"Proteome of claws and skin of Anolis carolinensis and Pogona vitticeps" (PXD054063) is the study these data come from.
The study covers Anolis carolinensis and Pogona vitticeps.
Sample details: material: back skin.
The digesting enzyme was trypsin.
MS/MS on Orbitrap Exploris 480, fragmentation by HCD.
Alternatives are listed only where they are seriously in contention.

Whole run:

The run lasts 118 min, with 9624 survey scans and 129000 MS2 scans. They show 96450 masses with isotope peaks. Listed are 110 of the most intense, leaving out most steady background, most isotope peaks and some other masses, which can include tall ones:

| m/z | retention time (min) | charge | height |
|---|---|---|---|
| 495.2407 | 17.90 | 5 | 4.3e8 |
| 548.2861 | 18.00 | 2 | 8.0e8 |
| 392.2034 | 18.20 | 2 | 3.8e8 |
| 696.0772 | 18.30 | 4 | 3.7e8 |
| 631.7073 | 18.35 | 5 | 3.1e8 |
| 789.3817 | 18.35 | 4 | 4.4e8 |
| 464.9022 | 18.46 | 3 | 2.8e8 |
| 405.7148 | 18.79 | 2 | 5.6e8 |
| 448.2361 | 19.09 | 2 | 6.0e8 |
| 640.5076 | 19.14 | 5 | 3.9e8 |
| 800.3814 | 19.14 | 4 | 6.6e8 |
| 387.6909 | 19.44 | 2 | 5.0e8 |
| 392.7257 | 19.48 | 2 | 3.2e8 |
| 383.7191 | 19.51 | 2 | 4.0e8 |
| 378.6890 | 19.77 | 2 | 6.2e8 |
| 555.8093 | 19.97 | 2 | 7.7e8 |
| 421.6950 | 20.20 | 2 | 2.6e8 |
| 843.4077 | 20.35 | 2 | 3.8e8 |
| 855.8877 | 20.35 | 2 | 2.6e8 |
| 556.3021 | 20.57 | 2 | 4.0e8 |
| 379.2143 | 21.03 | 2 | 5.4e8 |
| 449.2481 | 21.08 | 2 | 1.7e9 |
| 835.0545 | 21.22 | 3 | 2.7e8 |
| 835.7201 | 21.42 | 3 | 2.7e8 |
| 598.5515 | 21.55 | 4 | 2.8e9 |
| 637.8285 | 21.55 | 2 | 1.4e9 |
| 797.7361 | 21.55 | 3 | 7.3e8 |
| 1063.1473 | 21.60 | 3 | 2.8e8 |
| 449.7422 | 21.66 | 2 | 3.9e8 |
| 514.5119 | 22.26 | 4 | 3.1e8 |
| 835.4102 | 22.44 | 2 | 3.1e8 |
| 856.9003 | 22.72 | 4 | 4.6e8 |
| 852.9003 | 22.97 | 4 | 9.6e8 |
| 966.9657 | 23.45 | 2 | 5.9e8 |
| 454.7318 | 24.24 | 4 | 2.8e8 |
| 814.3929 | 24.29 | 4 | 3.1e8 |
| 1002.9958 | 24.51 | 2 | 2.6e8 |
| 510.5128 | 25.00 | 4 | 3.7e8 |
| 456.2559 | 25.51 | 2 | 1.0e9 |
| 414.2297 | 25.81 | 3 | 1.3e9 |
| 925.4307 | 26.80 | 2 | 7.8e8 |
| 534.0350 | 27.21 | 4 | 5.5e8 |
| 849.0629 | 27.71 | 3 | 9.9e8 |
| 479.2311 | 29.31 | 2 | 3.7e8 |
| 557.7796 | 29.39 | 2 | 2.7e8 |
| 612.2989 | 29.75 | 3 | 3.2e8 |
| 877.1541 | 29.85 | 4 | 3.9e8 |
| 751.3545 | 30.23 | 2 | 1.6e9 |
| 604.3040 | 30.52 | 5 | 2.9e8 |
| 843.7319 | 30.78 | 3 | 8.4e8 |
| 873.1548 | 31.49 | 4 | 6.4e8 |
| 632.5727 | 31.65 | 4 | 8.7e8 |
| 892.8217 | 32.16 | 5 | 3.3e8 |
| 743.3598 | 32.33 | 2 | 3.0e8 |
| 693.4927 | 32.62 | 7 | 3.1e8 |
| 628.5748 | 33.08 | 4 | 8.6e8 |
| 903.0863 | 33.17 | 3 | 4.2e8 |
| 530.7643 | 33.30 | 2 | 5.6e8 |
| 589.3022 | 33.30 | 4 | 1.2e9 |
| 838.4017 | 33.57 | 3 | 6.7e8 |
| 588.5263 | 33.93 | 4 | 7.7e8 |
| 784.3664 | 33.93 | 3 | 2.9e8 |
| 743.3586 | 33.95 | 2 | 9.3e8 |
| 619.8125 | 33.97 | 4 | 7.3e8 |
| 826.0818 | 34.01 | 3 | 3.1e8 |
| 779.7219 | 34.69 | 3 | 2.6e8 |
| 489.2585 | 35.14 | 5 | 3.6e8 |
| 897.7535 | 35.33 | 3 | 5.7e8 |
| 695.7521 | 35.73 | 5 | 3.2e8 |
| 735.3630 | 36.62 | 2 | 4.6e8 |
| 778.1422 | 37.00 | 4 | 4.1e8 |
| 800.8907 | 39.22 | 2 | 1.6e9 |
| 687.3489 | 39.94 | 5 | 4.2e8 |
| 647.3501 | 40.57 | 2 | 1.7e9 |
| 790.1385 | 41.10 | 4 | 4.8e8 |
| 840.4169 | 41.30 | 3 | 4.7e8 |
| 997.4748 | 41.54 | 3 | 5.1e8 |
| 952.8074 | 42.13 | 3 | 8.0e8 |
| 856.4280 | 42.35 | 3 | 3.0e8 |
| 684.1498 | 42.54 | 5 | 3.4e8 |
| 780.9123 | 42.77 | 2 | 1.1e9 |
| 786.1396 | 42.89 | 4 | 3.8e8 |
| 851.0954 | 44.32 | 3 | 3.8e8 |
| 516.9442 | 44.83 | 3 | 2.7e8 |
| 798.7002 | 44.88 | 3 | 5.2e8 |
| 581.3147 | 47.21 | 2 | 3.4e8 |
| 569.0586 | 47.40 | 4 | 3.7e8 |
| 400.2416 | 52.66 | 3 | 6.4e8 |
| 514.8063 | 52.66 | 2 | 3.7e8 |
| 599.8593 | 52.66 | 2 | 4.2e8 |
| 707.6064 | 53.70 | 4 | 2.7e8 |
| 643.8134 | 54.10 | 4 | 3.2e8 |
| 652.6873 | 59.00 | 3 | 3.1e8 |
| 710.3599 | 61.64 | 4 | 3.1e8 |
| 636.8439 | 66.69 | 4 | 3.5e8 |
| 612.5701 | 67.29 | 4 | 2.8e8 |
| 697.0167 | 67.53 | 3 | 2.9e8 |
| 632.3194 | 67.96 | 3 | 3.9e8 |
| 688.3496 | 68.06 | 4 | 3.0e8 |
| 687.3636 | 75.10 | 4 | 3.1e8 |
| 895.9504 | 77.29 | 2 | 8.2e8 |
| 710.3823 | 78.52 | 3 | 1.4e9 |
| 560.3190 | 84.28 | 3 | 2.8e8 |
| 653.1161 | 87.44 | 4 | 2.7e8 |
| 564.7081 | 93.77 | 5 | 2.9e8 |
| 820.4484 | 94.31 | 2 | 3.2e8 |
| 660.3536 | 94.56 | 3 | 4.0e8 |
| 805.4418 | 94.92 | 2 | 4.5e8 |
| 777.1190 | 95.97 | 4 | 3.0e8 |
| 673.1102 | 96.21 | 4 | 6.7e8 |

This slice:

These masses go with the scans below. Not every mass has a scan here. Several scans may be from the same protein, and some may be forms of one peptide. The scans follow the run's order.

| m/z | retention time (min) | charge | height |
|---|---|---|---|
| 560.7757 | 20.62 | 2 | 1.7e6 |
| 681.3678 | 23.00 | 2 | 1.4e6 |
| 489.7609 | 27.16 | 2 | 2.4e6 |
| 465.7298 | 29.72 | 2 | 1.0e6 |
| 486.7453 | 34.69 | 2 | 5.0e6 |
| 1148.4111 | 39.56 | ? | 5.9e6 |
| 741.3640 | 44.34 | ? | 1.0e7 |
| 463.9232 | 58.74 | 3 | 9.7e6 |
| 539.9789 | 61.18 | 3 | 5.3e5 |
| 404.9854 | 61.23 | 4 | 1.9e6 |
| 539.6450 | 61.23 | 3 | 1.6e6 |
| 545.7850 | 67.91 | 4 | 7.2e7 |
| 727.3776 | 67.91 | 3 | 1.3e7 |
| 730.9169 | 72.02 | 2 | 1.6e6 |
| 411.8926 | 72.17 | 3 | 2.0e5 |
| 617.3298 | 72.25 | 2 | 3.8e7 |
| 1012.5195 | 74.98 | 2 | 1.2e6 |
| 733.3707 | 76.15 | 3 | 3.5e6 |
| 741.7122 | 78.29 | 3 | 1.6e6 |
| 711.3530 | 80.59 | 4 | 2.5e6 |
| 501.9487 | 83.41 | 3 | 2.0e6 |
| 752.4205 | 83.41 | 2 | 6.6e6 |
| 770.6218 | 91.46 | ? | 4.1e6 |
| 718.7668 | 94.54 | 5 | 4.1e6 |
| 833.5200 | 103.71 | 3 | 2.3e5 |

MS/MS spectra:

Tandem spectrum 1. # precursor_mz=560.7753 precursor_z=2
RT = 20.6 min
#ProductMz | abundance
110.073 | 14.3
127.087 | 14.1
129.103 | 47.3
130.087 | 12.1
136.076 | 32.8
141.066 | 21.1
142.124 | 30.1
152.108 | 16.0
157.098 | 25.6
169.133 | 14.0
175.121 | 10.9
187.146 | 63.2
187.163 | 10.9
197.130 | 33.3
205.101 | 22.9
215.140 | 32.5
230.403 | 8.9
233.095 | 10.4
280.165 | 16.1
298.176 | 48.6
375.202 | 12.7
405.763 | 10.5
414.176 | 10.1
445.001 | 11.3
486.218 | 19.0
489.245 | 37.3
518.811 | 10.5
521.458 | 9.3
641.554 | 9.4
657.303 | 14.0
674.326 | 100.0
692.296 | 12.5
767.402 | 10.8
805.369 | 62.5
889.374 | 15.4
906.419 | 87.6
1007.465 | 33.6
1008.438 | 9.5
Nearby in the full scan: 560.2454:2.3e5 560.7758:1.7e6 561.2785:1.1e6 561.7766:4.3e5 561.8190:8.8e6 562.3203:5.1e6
Fragment annotation:
| m/z | ion |
|---|---|
| 129.103 | y1-H2O |
| 130.087 | y1-NH3 |
| 187.146 | a2 |
| 197.130 | b2-H2O |
| 205.101 | TM-CO internal |
| 215.140 | b2 |
| 233.095 | TM internal |
| 298.176 | b3-H2O |
| 375.202 | y3 |
| 414.176 | NANN internal |
| 489.245 | y4 |
| 657.303 | y6-NH3 |
| 674.326 | y6 |
| 805.369 | y7 |
| 906.419 | y8 |
| 1007.465 | y9 |
Plausible peptides:
#1 LTTMNANNNK (prob. 99%)

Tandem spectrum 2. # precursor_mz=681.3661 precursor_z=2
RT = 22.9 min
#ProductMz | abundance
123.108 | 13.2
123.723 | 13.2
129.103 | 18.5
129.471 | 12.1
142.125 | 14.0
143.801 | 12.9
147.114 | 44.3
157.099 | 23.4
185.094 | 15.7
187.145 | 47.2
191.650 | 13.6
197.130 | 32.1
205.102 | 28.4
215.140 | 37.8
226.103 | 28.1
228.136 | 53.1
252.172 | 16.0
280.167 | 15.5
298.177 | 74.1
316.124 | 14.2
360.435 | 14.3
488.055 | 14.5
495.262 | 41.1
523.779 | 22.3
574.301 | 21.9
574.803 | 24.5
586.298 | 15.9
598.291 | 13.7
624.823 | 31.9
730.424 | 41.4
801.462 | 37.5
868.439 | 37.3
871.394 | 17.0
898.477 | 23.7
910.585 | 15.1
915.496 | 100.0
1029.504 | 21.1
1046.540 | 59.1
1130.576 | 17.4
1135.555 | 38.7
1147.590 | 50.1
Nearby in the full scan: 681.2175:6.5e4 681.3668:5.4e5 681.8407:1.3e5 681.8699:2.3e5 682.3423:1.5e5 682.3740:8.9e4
Relative to scan 1, the neutral mass is about 241.18 Da heavier. Recurring here: that scan's b2. Shifted by that mass: scan 1's y4 to 730.424 (y6 here), y6 to 915.496 (y8 here), y7 to 1046.540 (y9 here), y8 to 1147.590 (y10 here).
Fragment annotation:
| m/z | ion |
|---|---|
| 129.103 | y1-H2O |
| 147.114 | y1 |
| 187.145 | a2 |
| 197.130 | b2-H2O |
| 215.140 | b2 |
| 298.177 | b3-H2O |
| 523.779 | y9²⁺ |
| 574.301 | y10²⁺ |
| 574.803 | y10²⁺ 13C |
| 624.823 | y11²⁺ |
| 730.424 | y6 |
| 801.462 | y7 |
| 898.477 | y8-NH3 |
| 915.496 | y8 |
| 1029.504 | y9-NH3 |
| 1046.540 | y9 |
| 1130.576 | y10-NH3 |
| 1147.590 | y10 |
Plausible peptides:
#1 LTTMNANNNKIK (prob. 99%)

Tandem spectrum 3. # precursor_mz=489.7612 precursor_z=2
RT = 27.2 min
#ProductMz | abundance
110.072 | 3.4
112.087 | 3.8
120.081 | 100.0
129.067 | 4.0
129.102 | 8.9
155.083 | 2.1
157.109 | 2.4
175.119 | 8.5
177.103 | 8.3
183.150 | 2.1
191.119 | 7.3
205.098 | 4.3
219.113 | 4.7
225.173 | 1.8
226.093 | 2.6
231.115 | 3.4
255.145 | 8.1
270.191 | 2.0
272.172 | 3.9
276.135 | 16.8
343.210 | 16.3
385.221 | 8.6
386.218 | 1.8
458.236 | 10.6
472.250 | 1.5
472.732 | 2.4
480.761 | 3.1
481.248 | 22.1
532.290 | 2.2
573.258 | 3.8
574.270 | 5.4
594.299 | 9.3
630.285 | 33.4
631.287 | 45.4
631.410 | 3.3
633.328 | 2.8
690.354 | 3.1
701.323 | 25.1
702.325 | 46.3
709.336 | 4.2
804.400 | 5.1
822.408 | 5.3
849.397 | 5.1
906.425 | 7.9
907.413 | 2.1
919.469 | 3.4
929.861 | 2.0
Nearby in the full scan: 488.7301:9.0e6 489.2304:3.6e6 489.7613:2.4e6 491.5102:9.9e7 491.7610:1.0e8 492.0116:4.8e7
Fragment annotation:
| m/z | ion |
|---|---|
| 112.087 | Imm-R-NH3 |
| 120.081 | Imm-F |
| 157.109 | y1-H2O |
| 175.119 | y1 |
| 270.191 | b2 |
| 385.221 | b3 |
| 480.761 | precursor-H2O²⁺ |
| 481.248 | precursor-NH3²⁺ |
| 532.290 | b4 |
| 594.299 | y5 |
| 633.328 | b5 |
| 690.354 | b6 |
| 709.336 | y6 |
| 804.400 | b7 |
| 822.408 | y7 |
Plausible peptides:
#1 RIDFTGNR (prob. 99%)

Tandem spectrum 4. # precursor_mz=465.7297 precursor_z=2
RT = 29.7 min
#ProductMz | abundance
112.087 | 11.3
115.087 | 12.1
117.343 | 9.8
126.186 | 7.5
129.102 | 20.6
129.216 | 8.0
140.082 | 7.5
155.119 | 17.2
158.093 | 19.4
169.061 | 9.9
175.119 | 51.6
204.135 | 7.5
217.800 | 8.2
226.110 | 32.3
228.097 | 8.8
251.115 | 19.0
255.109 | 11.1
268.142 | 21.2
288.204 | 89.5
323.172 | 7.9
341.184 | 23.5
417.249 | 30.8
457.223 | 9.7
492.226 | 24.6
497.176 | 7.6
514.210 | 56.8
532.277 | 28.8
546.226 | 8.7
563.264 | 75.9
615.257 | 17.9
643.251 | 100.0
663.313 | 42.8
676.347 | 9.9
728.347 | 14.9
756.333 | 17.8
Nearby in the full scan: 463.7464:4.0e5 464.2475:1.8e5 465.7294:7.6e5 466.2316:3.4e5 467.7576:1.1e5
Fragment annotation:
| m/z | ion |
|---|---|
| 112.087 | Imm-R-NH3 |
| 158.093 | y1-NH3 |
| 175.119 | y1 |
| 251.115 | b2-NH3 |
| 268.142 | b2 |
| 288.204 | y2 |
| 417.249 | y3 |
| 497.176 | b4-NH3 |
| 514.210 | b4 |
| 532.277 | y4 |
| 615.257 | a5 |
| 643.251 | b5 |
| 663.313 | y5 |
| 728.347 | a6 |
| 756.333 | b6 |
Plausible peptides:
#1 [-17.0265]-QRMDEIR (prob. 95%)

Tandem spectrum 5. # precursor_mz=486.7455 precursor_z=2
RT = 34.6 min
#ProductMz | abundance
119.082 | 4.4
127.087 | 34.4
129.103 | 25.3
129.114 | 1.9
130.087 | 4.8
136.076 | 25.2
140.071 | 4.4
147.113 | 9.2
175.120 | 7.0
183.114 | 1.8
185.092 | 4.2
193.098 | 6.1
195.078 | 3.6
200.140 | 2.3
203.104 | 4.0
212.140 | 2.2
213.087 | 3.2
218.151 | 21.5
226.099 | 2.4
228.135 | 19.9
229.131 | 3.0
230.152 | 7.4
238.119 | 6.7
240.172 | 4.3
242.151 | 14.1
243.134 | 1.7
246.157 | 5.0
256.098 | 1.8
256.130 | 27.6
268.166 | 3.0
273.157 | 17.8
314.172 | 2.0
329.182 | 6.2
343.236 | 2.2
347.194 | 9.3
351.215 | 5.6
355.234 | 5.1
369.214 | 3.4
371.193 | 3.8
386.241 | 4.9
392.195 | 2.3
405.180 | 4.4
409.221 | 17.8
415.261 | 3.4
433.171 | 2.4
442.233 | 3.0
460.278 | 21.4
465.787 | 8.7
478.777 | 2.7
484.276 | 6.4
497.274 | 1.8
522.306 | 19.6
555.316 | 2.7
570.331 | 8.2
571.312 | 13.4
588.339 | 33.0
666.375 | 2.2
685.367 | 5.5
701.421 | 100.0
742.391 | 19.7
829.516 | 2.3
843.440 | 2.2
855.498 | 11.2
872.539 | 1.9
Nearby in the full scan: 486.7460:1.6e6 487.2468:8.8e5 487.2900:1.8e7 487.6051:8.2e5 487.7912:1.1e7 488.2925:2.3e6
Fragment annotation:
| m/z | ion |
|---|---|
| 129.114 | Imm-R |
| 136.076 | Imm-Y |
| 175.120 | y1 |
| 203.104 | a2 |
| 213.087 | b2-H2O |
| 229.131 | y2-NH3 |
| 246.157 | y2 |
| 392.195 | y3-NH3 |
| 409.221 | y3 |
| 433.171 | b4-H2O |
| 522.306 | y4 |
| 685.367 | y5 |
| 742.391 | y6 |
| 843.440 | y7 |
Plausible peptides:
#1 ETGYLYAR (prob. 99%)

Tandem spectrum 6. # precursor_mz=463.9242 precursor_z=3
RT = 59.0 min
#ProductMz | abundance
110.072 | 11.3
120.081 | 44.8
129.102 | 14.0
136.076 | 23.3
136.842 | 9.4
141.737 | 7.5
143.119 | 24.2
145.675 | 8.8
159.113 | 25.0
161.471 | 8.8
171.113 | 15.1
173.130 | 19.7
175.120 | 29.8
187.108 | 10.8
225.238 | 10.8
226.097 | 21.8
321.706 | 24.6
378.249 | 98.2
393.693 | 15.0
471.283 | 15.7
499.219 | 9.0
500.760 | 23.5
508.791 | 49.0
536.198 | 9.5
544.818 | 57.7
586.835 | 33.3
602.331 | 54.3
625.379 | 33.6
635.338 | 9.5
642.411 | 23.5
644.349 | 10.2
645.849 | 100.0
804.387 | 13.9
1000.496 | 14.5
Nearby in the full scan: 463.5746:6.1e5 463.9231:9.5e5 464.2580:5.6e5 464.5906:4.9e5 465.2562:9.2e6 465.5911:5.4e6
Fragment annotation:
| m/z | ion |
|---|---|
| 120.081 | Imm-F |
| 159.113 | a2 |
| 175.120 | y1 |
| 187.108 | b2 |
| 321.706 | y5²⁺ |
| 378.249 | y6²⁺ |
| 471.283 | y8²⁺ |
| 544.818 | y9²⁺ |
| 602.331 | y10²⁺ |
| 625.379 | y5-NH3 |
| 642.411 | y5 |
| 645.849 | y11²⁺ |
Plausible peptides:
#1 VSDFADIPTLRR (prob. 99%)

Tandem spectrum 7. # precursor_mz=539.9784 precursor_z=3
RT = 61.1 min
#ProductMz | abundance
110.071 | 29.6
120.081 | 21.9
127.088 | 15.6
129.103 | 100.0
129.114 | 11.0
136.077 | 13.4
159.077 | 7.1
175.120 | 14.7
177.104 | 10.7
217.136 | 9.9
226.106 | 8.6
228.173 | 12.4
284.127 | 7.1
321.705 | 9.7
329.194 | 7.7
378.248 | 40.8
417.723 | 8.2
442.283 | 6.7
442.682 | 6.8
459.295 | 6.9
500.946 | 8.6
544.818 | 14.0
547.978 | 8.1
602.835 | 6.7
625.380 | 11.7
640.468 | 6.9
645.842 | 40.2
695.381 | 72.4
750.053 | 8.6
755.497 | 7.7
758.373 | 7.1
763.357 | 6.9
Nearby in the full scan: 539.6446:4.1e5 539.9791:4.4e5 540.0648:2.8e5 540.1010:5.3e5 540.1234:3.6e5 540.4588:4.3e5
Fragment annotation:
| m/z | ion |
|---|---|
| 120.081 | Imm-F |
| 129.114 | Imm-R |
| 175.120 | y1 |
| 228.173 | b2 |
| 321.705 | y5²⁺ |
| 378.248 | y6²⁺ |
| 544.818 | y9²⁺ |
| 625.380 | y5-NH3 |
| 645.842 | y11²⁺ |
| 695.381 | y12²⁺ |
| 755.497 | y6 |
Plausible peptides:
#1 VKVSDFADIPTLRR via the M+1 peak (prob. 90%)

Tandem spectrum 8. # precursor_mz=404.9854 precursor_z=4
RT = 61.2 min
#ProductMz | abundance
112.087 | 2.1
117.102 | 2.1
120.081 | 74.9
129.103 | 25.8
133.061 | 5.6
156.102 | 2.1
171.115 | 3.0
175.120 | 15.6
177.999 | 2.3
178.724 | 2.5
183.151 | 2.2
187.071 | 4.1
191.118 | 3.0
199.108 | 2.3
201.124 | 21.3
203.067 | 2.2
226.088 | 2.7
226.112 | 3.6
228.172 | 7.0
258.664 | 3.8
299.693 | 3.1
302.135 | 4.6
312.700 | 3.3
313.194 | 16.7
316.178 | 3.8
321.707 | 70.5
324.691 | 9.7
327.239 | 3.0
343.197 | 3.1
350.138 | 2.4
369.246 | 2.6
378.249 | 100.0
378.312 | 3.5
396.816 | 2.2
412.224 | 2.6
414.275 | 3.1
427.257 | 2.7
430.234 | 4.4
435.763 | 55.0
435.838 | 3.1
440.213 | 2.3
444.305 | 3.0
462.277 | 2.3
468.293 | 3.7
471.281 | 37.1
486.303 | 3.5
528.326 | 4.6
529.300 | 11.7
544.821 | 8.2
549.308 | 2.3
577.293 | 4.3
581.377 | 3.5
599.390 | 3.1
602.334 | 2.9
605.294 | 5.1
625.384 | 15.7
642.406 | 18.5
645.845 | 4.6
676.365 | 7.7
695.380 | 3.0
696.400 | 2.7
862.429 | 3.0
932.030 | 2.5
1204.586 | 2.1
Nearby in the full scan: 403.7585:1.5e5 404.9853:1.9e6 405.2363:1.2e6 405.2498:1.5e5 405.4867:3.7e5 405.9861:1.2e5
Relative to scan 6, this peptide measures about 227.16 Da heavier. Recurring here: scan 6's y1, y5, y5²⁺, y6²⁺, y8²⁺, y9²⁺, y10²⁺ and y11²⁺. Shifted by that mass: that scan's b2 to 414.275 (b4 here).
Fragment annotation:
| m/z | ion |
|---|---|
| 112.087 | Imm-R-NH3 |
| 120.081 | Imm-F |
| 171.115 | PT-CO internal |
| 175.120 | y1 |
| 187.071 | AD internal |
| 199.108 | PT internal |
| 203.067 | SD internal |
| 228.172 | b2 |
| 302.135 | VSD internal |
| 312.700 | y5-H2O²⁺ |
| 313.194 | y5-NH3²⁺ |
| 321.707 | y5²⁺ |
| 327.239 | b3 |
| 350.138 | SDF internal |
| 369.246 | y6-H2O²⁺ |
| 378.249 | y6²⁺ |
| 414.275 | b4 |
| 430.234 | KVSD internal |
| 435.763 | y7²⁺ |
| 444.305 | y3 |
| 462.277 | y8-H2O²⁺ |
| 468.293 | PTLR internal |
| 471.281 | y8²⁺ |
| 528.326 | y4-NH3 |
| 529.300 | b5 |
| 544.821 | y9²⁺ |
| 602.334 | y10²⁺ |
| 625.384 | y5-NH3 |
| 642.406 | y5 |
| 645.845 | y11²⁺ |
| 676.365 | b6 |
| 695.380 | y12²⁺ |
| 862.429 | b8 |
Plausible peptides:
#1 VKVSDFADIPTLRR (prob. 99%)

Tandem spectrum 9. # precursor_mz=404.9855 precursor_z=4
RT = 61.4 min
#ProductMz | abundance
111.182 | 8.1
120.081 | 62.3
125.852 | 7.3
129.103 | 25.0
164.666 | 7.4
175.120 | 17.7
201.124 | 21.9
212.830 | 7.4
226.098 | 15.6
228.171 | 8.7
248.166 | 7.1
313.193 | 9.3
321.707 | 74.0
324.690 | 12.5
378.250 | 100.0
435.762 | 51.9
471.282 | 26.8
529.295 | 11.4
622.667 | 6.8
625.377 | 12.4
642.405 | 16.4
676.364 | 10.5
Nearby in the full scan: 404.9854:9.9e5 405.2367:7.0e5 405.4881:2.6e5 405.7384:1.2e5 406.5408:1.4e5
The same precursor as scan 8 and at about the same time. Shared peaks include scan 8's b5, b6, y1, y5, y5²⁺, y6²⁺, y7²⁺ and y8²⁺.
Fragment annotation:
| m/z | ion |
|---|---|
| 120.081 | Imm-F |
| 175.120 | y1 |
| 228.171 | b2 |
| 313.193 | y5-NH3²⁺ |
| 321.707 | y5²⁺ |
| 378.250 | y6²⁺ |
| 435.762 | y7²⁺ |
| 471.282 | y8²⁺ |
| 529.295 | b5 |
| 625.377 | y5-NH3 |
| 642.405 | y5 |
| 676.364 | b6 |
Plausible peptides:
#1 VKVSDFADIPTLRR (prob. 99%)

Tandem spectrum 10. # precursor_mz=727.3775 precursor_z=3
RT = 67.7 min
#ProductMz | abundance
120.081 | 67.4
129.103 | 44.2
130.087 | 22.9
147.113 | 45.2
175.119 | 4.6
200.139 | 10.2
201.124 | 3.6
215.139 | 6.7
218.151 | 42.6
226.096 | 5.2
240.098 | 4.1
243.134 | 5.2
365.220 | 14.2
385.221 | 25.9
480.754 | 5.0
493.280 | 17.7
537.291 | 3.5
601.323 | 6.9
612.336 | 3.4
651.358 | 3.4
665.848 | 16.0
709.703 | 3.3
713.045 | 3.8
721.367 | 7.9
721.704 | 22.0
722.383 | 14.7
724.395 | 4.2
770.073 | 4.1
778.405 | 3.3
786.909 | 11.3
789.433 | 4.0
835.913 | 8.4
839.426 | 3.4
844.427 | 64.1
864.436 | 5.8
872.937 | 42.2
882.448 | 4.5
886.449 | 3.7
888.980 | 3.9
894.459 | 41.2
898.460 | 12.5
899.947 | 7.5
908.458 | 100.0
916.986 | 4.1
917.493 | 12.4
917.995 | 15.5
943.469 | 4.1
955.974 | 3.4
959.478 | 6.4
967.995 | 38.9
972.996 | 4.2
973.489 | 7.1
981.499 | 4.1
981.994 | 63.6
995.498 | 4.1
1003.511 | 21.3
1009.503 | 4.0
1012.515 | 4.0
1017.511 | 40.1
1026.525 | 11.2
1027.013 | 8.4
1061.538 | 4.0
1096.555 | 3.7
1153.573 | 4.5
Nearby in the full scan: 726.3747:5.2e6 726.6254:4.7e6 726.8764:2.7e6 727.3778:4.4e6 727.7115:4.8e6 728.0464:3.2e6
Fragment annotation:
| m/z | ion |
|---|---|
| 120.081 | Imm-F |
| 129.103 | y1-H2O |
| 130.087 | y1-NH3 |
| 147.113 | y1 |
| 200.139 | y2-H2O |
| 201.124 | y2-NH3 |
| 215.139 | EI-CO internal |
| 218.151 | y2 |
| 243.134 | EI internal |
| 365.220 | y3 |
| 385.221 | b3 |
| 480.754 | b8²⁺ |
| 493.280 | y5 |
| 601.323 | b10²⁺ |
| 665.848 | b11²⁺ |
| 721.367 | precursor-H2O³⁺ |
| 721.704 | precursor-NH3³⁺ |
| 722.383 | b12²⁺ |
| 778.405 | b13-NH3²⁺ |
| 786.909 | b13²⁺ |
| 835.913 | b14-NH3²⁺ |
| 844.427 | b14²⁺ |
| 864.436 | b15-NH3²⁺ |
| 872.937 | b15²⁺ |
| 898.460 | y16²⁺ |
| 899.947 | b16-NH3²⁺ |
| 908.458 | b16²⁺ |
| 943.469 | b8-NH3 |
| 955.974 | y17²⁺ |
| 972.996 | b17-H2O²⁺ |
| 973.489 | b17-NH3²⁺ |
| 981.994 | b17²⁺ |
| 1003.511 | y18-H2O²⁺ |
| 1012.515 | y18²⁺ |
| 1017.511 | b18²⁺ |
Plausible peptides:
#1 RIDFTGNRIQEIEDGAFAK (prob. 99%)

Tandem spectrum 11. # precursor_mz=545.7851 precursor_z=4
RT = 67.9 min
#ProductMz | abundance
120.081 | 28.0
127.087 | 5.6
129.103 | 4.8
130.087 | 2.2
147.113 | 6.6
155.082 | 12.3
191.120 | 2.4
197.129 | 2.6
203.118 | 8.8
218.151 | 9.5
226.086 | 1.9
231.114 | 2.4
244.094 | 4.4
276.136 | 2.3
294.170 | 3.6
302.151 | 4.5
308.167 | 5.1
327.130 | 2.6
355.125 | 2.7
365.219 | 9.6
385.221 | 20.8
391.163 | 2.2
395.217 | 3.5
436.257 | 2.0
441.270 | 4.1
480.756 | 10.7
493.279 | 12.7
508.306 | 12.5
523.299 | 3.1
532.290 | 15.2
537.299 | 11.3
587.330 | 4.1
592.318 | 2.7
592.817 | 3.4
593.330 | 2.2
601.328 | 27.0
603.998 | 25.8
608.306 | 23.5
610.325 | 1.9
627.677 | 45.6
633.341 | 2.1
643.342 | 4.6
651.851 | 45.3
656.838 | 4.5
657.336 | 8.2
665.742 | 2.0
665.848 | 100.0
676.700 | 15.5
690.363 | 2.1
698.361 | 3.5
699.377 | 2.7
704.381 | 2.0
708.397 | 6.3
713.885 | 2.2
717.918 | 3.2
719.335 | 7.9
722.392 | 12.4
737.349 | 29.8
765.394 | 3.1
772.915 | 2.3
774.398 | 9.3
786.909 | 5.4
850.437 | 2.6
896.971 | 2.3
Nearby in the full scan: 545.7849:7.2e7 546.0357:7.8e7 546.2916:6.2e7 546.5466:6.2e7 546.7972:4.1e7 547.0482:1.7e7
The same neutral mass as scan 10, at another charge and at about the same time. Recurring here: that scan's b10²⁺, b11²⁺, b12²⁺, b13²⁺, y1, y2, y3 and y5.
Fragment annotation:
| m/z | ion |
|---|---|
| 120.081 | Imm-F |
| 127.087 | b2-NH3²⁺ |
| 129.103 | y1-H2O |
| 130.087 | y1-NH3 |
| 147.113 | y1 |
| 218.151 | y2 |
| 244.094 | DGA internal |
| 276.136 | GAF internal |
| 308.167 | b5-H2O²⁺ |
| 365.219 | y3 |
| 385.221 | b3 |
| 391.163 | DGAF internal |
| 436.257 | y4 |
| 480.756 | b8²⁺ |
| 493.279 | y5 |
| 532.290 | b4 |
| 537.299 | b9²⁺ |
| 592.318 | b10-H2O²⁺ |
| 592.817 | b10-NH3²⁺ |
| 601.328 | b10²⁺ |
| 608.306 | y6 |
| 633.341 | b5 |
| 656.838 | b11-H2O²⁺ |
| 657.336 | b11-NH3²⁺ |
| 665.848 | b11²⁺ |
| 690.363 | b6 |
| 713.885 | b12-NH3²⁺ |
| 719.335 | y7-H2O |
| 722.392 | b12²⁺ |
| 737.349 | y7 |
| 765.394 | y14-H2O²⁺ |
| 774.398 | y14²⁺ |
| 786.909 | b13²⁺ |
| 850.437 | y8 |
Plausible peptides:
#1 RIDFTGNRIQEIEDGAFAK (prob. 99%)

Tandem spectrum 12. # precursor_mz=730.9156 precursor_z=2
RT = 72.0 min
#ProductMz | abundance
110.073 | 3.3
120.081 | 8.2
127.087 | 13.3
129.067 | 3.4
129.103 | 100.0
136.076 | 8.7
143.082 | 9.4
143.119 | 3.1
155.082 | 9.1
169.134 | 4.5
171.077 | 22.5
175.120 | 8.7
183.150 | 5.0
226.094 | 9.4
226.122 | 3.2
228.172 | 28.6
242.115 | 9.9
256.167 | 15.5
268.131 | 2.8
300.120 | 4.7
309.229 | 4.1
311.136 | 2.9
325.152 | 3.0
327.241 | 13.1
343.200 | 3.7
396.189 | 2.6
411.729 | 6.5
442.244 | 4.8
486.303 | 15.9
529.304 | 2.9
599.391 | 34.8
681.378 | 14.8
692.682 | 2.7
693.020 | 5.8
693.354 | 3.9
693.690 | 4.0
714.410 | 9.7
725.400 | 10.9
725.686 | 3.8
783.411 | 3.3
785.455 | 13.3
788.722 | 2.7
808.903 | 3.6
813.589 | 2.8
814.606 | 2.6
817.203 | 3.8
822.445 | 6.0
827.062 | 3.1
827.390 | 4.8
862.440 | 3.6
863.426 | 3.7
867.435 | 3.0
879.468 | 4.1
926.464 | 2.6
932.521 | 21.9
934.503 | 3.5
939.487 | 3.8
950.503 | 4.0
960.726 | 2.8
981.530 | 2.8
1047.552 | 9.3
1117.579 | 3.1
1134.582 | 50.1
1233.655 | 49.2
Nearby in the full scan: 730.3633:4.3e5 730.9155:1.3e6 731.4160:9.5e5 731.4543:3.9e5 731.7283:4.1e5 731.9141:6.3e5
Relative to scan 8, the neutral mass is about 156.10 Da lighter. Shared peaks include scan 8's b2, b3, b5, b8 and y1. Shifted by that mass: scan 8's y5 to 486.303 (y4 here).
Fragment annotation:
| m/z | ion |
|---|---|
| 120.081 | Imm-F |
| 175.120 | y1 |
| 228.172 | b2 |
| 309.229 | b3-H2O |
| 327.241 | b3 |
| 486.303 | y4 |
| 529.304 | b5 |
| 599.391 | y5 |
| 681.378 | y12²⁺ |
| 785.455 | y7 |
| 862.440 | b8 |
| 932.521 | y8 |
| 1047.552 | y9 |
| 1134.582 | y10 |
| 1233.655 | y11 |
Plausible peptides:
#1 VKVSDFADIPTLR (prob. 99%)

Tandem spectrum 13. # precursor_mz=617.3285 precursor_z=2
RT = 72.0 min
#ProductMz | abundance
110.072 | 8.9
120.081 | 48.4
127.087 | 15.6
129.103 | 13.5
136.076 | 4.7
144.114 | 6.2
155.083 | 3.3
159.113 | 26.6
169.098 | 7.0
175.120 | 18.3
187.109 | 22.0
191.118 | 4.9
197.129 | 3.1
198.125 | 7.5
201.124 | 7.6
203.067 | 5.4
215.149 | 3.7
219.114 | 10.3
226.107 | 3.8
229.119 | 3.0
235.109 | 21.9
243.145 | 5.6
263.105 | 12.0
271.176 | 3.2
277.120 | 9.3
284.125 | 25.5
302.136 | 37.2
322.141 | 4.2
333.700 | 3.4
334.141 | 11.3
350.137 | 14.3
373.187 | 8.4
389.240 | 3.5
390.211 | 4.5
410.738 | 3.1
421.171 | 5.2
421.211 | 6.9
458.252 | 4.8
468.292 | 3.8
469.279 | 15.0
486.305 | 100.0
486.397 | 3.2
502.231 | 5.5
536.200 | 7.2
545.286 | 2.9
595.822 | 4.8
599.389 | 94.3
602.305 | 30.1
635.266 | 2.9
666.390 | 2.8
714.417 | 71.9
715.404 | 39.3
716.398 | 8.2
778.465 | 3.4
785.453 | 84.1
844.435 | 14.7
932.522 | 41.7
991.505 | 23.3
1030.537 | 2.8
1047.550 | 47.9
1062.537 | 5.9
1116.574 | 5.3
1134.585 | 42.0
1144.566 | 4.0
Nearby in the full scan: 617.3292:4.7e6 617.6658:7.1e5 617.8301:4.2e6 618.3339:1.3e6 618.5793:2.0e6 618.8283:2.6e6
Compared with scan 6, this peptide measures about 156.11 Da lighter. The peaks in common include that scan's b2 and y1. Moved by the same mass: that scan's y5 to 486.305 (y4 here).
Fragment annotation:
| m/z | ion |
|---|---|
| 120.081 | Imm-F |
| 159.113 | a2 |
| 169.098 | b2-H2O |
| 175.120 | y1 |
| 187.109 | b2 |
| 191.118 | FA-CO internal |
| 201.124 | DI-CO internal |
| 203.067 | SD internal |
| 219.114 | FA internal |
| 229.119 | DI internal |
| 235.109 | DF-CO internal |
| 263.105 | DF internal |
| 271.176 | y2-NH3 |
| 284.125 | b3-H2O |
| 302.136 | b3 |
| 334.141 | DFA internal |
| 350.137 | SDF internal |
| 421.171 | SDFA internal |
| 458.252 | y8-NH3²⁺ |
| 468.292 | y4-H2O |
| 469.279 | y4-NH3 |
| 486.305 | y4 |
| 502.231 | b5-H2O |
| 599.389 | y5 |
| 635.266 | b6 |
| 714.417 | y6 |
| 785.453 | y7 |
| 932.522 | y8 |
| 1047.550 | y9 |
| 1116.574 | y10-H2O |
| 1134.585 | y10 |
Plausible peptides:
#1 VSDFADIPTLR (prob. 99%)

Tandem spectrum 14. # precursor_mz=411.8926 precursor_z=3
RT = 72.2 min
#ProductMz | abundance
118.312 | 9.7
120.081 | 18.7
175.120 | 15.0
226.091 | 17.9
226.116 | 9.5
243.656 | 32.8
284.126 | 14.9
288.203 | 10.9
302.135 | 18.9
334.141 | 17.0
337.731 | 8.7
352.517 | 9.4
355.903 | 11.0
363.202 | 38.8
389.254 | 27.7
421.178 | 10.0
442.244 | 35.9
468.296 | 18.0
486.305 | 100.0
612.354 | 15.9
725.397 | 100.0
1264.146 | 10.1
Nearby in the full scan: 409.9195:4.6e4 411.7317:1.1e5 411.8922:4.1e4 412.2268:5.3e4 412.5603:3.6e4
The same neutral mass as scan 13, at another charge and at about the same time. Recurring here: that scan's b3, y1 and y4.
Fragment annotation:
| m/z | ion |
|---|---|
| 120.081 | Imm-F |
| 175.120 | y1 |
| 243.656 | y4²⁺ |
| 284.126 | b3-H2O |
| 288.203 | y2 |
| 302.135 | b3 |
| 334.141 | DFA internal |
| 389.254 | y3 |
| 468.296 | y4-H2O |
| 486.305 | y4 |
Plausible peptides:
#1 VSDFADIPTLR (prob. 90%)

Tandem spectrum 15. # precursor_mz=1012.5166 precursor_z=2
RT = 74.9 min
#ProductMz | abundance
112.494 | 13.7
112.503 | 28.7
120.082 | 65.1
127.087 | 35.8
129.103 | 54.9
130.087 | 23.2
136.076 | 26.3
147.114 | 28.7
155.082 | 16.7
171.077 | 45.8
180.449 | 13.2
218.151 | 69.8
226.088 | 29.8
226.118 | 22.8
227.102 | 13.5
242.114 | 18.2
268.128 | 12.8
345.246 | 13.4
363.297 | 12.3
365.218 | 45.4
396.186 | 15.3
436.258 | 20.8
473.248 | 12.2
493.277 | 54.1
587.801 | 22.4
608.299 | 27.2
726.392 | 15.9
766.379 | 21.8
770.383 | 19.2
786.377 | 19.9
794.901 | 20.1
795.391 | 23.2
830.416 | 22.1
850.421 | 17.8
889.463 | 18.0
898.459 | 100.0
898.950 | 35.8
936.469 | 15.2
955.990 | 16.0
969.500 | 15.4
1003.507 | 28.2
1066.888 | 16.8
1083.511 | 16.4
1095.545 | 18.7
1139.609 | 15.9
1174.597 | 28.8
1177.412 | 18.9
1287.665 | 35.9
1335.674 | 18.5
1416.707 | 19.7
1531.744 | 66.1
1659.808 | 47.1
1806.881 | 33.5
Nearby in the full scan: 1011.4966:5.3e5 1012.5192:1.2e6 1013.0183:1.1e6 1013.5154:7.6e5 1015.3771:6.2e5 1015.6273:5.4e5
Compared with scan 10, this peptide measures about 156.09 Da lighter. The peaks in common include that scan's y1, y2, y3, y5 and y16²⁺. Moved by the same mass, divided by the ion's charge: scan 10's b11²⁺ to 587.801 (b10²⁺ here), b14²⁺ to 766.379 (b13²⁺ here), b15²⁺ to 794.901 (b14²⁺ here), b16²⁺ to 830.416 (b15²⁺ here).
Fragment annotation:
| m/z | ion |
|---|---|
| 120.082 | Imm-F |
| 129.103 | y1-H2O |
| 130.087 | y1-NH3 |
| 147.114 | y1 |
| 218.151 | y2 |
| 365.218 | y3 |
| 436.258 | y4 |
| 493.277 | y5 |
| 587.801 | b10²⁺ |
| 608.299 | y6 |
| 766.379 | b13²⁺ |
| 786.377 | b14-NH3²⁺ |
| 794.901 | b14²⁺ |
| 830.416 | b15²⁺ |
| 850.421 | y8 |
| 889.463 | y16-H2O²⁺ |
| 898.459 | y16²⁺ |
| 1003.507 | precursor-H2O²⁺ |
| 1174.597 | b10 |
| 1287.665 | b11 |
| 1416.707 | b12 |
| 1531.744 | b13 |
| 1659.808 | b15 |
| 1806.881 | b16 |
Plausible peptides:
#1 IDFTGNRIQEIEDGAFAK (prob. 99%)

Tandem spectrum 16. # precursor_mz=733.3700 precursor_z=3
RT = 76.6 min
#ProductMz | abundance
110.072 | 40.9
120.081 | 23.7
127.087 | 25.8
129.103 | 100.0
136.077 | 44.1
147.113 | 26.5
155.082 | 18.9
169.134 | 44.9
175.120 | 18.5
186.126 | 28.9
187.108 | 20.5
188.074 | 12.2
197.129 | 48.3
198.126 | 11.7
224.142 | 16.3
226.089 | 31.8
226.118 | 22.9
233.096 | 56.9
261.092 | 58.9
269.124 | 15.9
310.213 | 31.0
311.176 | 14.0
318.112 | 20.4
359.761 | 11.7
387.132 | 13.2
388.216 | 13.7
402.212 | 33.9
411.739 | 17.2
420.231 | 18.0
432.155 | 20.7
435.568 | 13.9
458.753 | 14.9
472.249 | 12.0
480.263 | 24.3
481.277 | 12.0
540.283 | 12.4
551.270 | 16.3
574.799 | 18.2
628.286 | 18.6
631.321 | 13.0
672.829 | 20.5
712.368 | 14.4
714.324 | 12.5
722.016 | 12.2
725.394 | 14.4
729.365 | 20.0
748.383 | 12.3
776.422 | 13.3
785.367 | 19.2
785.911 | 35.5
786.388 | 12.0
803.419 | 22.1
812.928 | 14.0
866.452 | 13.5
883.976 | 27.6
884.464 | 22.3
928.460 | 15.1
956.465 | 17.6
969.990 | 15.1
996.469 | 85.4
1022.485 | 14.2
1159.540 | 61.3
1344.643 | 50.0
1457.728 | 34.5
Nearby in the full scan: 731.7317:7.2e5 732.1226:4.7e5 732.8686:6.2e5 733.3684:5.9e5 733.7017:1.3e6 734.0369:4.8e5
Fragment annotation:
| m/z | ion |
|---|---|
| 129.103 | y1-H2O |
| 136.077 | Imm-Y |
| 147.113 | y1 |
| 169.134 | PV-CO internal |
| 186.126 | GK internal |
| 197.129 | PV internal |
| 233.096 | a2 |
| 261.092 | b2 |
| 269.124 | GNP internal |
| 310.213 | PVI internal |
| 318.112 | b3 |
| 420.231 | y3 |
| 432.155 | b4 |
| 551.270 | y4 |
| 628.286 | b6 |
| 672.829 | y11²⁺ |
| 714.324 | y5 |
| 729.365 | y12²⁺ |
| 785.367 | y6 |
| 785.911 | y13²⁺ |
| 883.976 | y15²⁺ |
| 996.469 | y8 |
| 1159.540 | y9 |
| 1344.643 | y11 |
| 1457.728 | y12 |
Plausible peptides:
#1 MEGNPVILGKYPNAYMC[+57.0215]LK (prob. 99%)

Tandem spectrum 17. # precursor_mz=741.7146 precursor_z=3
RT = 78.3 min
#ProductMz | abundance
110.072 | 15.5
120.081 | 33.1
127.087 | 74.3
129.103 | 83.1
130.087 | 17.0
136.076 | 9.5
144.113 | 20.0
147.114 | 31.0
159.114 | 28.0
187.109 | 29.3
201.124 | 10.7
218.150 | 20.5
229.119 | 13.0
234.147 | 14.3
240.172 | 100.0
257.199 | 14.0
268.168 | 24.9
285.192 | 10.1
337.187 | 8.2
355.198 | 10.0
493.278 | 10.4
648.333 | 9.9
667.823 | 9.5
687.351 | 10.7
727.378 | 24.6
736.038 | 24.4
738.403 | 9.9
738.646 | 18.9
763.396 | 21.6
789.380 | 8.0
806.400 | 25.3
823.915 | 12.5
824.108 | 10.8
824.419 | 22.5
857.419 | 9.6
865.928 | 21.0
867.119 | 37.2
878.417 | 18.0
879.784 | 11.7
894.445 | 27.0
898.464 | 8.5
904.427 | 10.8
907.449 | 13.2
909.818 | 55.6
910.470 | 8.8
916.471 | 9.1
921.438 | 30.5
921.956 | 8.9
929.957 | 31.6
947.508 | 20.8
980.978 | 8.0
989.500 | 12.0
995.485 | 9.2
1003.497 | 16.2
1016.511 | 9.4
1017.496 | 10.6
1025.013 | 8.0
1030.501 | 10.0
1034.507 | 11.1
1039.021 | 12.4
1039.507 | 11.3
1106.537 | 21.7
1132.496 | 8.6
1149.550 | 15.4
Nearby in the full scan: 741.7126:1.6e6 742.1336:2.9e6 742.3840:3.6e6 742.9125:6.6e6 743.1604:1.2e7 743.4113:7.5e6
Fragment annotation: no assignments
Plausible peptides: no confident match

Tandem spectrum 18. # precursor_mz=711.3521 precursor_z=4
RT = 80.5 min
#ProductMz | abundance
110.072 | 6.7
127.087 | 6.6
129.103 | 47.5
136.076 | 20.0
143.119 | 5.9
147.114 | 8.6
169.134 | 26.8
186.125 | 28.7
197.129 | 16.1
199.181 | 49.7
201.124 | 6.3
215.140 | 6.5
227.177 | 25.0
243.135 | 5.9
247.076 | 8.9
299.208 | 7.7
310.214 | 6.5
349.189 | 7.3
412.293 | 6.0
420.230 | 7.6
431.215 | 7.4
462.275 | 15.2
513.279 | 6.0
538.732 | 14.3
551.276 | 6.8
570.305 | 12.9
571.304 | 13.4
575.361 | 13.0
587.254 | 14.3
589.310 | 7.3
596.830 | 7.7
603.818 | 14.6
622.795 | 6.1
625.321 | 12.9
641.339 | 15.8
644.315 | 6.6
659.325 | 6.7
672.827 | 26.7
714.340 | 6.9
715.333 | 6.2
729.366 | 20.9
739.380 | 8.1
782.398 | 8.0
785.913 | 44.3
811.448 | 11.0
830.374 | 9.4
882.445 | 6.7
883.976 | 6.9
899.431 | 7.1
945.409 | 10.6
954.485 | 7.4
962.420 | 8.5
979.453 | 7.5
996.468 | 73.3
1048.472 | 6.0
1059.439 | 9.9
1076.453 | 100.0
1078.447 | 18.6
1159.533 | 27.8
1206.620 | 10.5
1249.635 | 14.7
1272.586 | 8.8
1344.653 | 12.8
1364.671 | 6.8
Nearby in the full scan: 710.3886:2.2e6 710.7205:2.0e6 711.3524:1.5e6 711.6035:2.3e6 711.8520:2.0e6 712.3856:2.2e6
Compared with scan 16, this peptide measures about 644.29 Da heavier. Shared peaks include scan 16's y5, y8, y9, y11, y11²⁺, y12²⁺, y13²⁺ and y15²⁺. Moved by the same mass: that scan's b3 to 962.420 (b8 here), b4 to 1076.453 (b9 here), b6 to 1272.586 (b11 here).
Fragment annotation:
| m/z | ion |
|---|---|
| 129.103 | y1-H2O |
| 136.076 | Imm-Y |
| 147.114 | y1 |
| 169.134 | PV-CO internal |
| 186.125 | GK internal |
| 197.129 | PV internal |
| 199.181 | IL-CO internal |
| 215.140 | EI-CO internal |
| 227.177 | IL internal |
| 243.135 | EI internal |
| 247.076 | b2 |
| 299.208 | LGK internal |
| 310.214 | PVI internal |
| 349.189 | GKY internal |
| 412.293 | ILGK internal |
| 420.230 | y3 |
| 462.275 | LGKY internal |
| 538.732 | b9²⁺ |
| 551.276 | y4 |
| 587.254 | b10²⁺ |
| 644.315 | y10²⁺ |
| 672.827 | y11²⁺ |
| 714.340 | y5 |
| 729.366 | y12²⁺ |
| 785.913 | y13²⁺ |
| 883.976 | y15²⁺ |
| 899.431 | b23³⁺ |
| 962.420 | b8 |
| 979.453 | y8-NH3 |
| 996.468 | y8 |
| 1059.439 | b9-NH3 |
| 1076.453 | b9 |
| 1159.533 | y9 |
| 1272.586 | b11 |
| 1344.653 | y11 |
Plausible peptides:
#1 MDEIRMEGNPVILGKYPNAYMC[+57.0215]LK (prob. 99%)

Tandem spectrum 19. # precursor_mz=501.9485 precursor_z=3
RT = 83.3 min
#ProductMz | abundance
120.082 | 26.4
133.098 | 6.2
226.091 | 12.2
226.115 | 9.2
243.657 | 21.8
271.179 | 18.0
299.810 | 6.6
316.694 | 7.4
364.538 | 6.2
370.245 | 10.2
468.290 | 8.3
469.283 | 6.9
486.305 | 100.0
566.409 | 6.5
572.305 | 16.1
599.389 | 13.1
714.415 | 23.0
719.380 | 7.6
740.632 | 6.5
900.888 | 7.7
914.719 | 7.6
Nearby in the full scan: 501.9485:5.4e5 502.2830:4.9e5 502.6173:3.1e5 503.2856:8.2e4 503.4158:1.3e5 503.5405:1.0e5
Fragment annotation:
| m/z | ion |
|---|---|
| 120.082 | Imm-F |
| 243.657 | y4²⁺ |
| 271.179 | b2 |
| 370.245 | b3 |
| 468.290 | y4-H2O |
| 469.283 | y4-NH3 |
| 486.305 | y4 |
| 572.305 | b5 |
| 599.389 | y5 |
| 714.415 | y6 |
| 719.380 | b6 |
Plausible peptides:
#1 [+43.0058]-VKVSDFADIPTLR (prob. 45%)
#2 VK[+43.0058]VSDFADIPTLR (prob. 40%)
The fragments leave the site open.

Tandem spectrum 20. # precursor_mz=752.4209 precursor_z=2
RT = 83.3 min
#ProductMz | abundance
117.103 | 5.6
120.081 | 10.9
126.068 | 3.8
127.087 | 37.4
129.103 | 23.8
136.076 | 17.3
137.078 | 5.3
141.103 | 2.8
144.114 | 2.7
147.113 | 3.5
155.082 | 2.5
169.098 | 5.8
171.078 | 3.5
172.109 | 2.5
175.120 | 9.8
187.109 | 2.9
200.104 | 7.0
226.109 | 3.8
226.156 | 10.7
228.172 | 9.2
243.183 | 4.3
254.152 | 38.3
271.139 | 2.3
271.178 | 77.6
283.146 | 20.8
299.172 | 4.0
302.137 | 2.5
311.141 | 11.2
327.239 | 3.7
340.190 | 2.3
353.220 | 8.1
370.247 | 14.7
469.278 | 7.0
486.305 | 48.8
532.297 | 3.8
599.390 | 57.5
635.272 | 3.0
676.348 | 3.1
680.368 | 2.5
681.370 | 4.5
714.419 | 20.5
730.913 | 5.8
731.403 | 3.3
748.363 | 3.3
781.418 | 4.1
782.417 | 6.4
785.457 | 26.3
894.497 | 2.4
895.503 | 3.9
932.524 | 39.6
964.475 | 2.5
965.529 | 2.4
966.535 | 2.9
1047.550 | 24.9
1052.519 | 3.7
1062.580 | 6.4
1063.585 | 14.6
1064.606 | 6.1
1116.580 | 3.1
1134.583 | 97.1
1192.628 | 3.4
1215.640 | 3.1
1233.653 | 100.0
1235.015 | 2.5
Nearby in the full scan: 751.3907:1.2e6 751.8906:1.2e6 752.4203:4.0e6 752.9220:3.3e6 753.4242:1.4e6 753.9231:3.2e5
Compared with scan 12, this peptide measures about 43.01 Da heavier. Recurring here: scan 12's y1, y4, y5, y7, y8, y9, y10 and y11. Shifted by that mass: that scan's b2 to 271.178, b3 to 370.247.
Fragment annotation:
| m/z | ion |
|---|---|
| 120.081 | Imm-F |
| 169.098 | VS-H2O internal |
| 175.120 | y1 |
| 187.109 | VS internal |
| 243.183 | a2 |
| 254.152 | b2-NH3 |
| 271.178 | b2 |
| 302.137 | VSD internal |
| 353.220 | b3-NH3 |
| 370.247 | b3 |
| 469.278 | y4-NH3 |
| 486.305 | y4 |
| 599.390 | y5 |
| 714.419 | y6 |
| 785.457 | y7 |
| 932.524 | y8 |
| 1047.550 | y9 |
| 1116.580 | y10-H2O |
| 1134.583 | y10 |
| 1215.640 | y11-H2O |
| 1233.653 | y11 |
Plausible peptides:
#1 VK[+43.0058]VSDFADIPTLR (prob. 85%)
#2 [+43.0058]-VKVSDFADIPTLR (prob. 5%)
The fragments leave the site open.

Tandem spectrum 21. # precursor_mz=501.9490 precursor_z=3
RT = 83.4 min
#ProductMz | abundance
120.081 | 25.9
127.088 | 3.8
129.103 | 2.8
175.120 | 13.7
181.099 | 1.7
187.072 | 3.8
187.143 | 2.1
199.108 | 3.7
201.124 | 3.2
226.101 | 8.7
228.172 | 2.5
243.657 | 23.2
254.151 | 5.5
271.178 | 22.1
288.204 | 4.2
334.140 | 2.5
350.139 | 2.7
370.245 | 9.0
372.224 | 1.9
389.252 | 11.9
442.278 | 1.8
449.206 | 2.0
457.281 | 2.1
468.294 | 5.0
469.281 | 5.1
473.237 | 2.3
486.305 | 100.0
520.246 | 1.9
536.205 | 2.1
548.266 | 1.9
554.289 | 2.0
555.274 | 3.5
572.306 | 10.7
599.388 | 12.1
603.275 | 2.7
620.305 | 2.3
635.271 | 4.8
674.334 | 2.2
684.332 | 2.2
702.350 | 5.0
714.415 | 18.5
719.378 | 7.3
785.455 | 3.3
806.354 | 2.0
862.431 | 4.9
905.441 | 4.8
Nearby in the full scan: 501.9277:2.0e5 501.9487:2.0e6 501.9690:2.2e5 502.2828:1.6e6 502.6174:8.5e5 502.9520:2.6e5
Same neutral mass as scan 20, at another charge and at about the same time. The peaks in common include that scan's b2, b3, y1, y4, y5, y6 and y7.
Fragment annotation:
| m/z | ion |
|---|---|
| 120.081 | Imm-F |
| 127.088 | b2-H2O²⁺ |
| 175.120 | y1 |
| 181.099 | PT-H2O internal |
| 187.072 | AD internal |
| 199.108 | PT internal |
| 243.657 | y4²⁺ |
| 254.151 | b2-NH3 |
| 271.178 | b2 |
| 288.204 | y2 |
| 334.140 | DFA internal |
| 350.139 | SDF internal |
| 370.245 | b3 |
| 372.224 | y3-NH3 |
| 389.252 | y3 |
| 449.206 | VSDF internal |
| 457.281 | b4 |
| 468.294 | y4-H2O |
| 469.281 | y4-NH3 |
| 473.237 | K[+43.0058]VSD internal |
| 486.305 | y4 |
| 555.274 | b5-NH3 |
| 572.306 | b5 |
| 599.388 | y5 |
| 702.350 | b6-NH3 |
| 714.415 | y6 |
| 719.378 | b6 |
| 785.455 | y7 |
| 905.441 | b8 |
Plausible peptides:
#1 VK[+43.0058]VSDFADIPTLR (prob. 60%)
#2 [+43.0058]-VKVSDFADIPTLR (prob. 30%)
The fragments leave the site open.

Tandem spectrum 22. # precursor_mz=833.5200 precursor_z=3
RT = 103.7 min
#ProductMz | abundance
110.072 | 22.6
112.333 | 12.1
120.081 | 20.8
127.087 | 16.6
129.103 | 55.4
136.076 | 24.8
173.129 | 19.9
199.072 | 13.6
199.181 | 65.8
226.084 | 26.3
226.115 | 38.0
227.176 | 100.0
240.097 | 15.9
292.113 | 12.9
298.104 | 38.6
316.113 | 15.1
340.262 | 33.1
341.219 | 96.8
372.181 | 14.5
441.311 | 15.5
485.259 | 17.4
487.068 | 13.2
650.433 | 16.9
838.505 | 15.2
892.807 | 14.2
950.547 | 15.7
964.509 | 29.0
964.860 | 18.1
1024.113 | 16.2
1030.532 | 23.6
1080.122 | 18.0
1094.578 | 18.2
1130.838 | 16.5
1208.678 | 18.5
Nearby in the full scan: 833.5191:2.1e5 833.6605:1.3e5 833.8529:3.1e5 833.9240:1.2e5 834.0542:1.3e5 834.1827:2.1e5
Fragment annotation:
| m/z | ion |
|---|---|
| 129.103 | y1-H2O |
| 199.181 | a2 |
| 227.176 | b2 |
| 340.262 | b3 |
| 341.219 | y3 |
| 372.181 | LEE internal |
| 485.259 | LLEE internal |
| 650.433 | y6 |
| 950.547 | y18-NH3²⁺ |
| 1080.122 | y20²⁺ |
Plausible peptides:
#1 LLLLEELSLADNAIVKLPVLPPK (prob. 60%)

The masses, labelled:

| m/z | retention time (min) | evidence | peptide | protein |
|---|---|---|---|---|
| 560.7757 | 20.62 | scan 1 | LTTMNANNNK | OGN |
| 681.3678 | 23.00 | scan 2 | LTTMNANNNKIK | OGN |
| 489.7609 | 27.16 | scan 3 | RIDFTGNR | OGN |
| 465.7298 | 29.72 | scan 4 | [-17.0265]-QRMDEIR | OGN |
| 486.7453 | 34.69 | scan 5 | ETGYLYAR | OGN |
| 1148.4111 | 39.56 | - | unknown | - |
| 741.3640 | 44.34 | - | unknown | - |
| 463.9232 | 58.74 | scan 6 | VSDFADIPTLRR | OGN |
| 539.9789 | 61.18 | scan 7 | VKVSDFADIPTLRR via the M+1 peak | OGN |
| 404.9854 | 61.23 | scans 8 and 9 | VKVSDFADIPTLRR | OGN |
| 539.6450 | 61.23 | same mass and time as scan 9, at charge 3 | VKVSDFADIPTLRR | OGN |
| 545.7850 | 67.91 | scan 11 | RIDFTGNRIQEIEDGAFAK | OGN |
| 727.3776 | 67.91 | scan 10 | RIDFTGNRIQEIEDGAFAK | OGN |
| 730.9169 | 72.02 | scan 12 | VKVSDFADIPTLR | OGN |
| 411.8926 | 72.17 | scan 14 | VSDFADIPTLR | OGN |
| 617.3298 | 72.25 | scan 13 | VSDFADIPTLR | OGN |
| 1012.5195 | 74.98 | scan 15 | IDFTGNRIQEIEDGAFAK | OGN |
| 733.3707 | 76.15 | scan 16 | MEGNPVILGKYPNAYMC[+57.0215]LK | OGN |
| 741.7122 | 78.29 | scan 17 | unknown | - |
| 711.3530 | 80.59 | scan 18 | MDEIRMEGNPVILGKYPNAYMC[+57.0215]LK | OGN |
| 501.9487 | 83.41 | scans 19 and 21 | VK[+43.0058]VSDFADIPTLR (site uncertain) | OGN |
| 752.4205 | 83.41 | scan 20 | VK[+43.0058]VSDFADIPTLR (site uncertain) | OGN |
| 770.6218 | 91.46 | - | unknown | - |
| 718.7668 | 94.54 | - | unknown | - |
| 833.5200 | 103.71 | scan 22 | LLLLEELSLADNAIVKLPVLPPK (uncertain) | OGN, if the peptide is right |

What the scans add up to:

- Scans 1, 2, 3, 4, 5, 6, 7, 8, 9, 10, 11, 12, 13, 14, 15, 16, 18, 19, 20 and 21: 13 peptides of Mimecan (OGN, A0A6J0UNM0). These scans cover residues 128-135, 142-173, 197-208 and 274-299 of its 307 residues. Scan 22 may belong here too.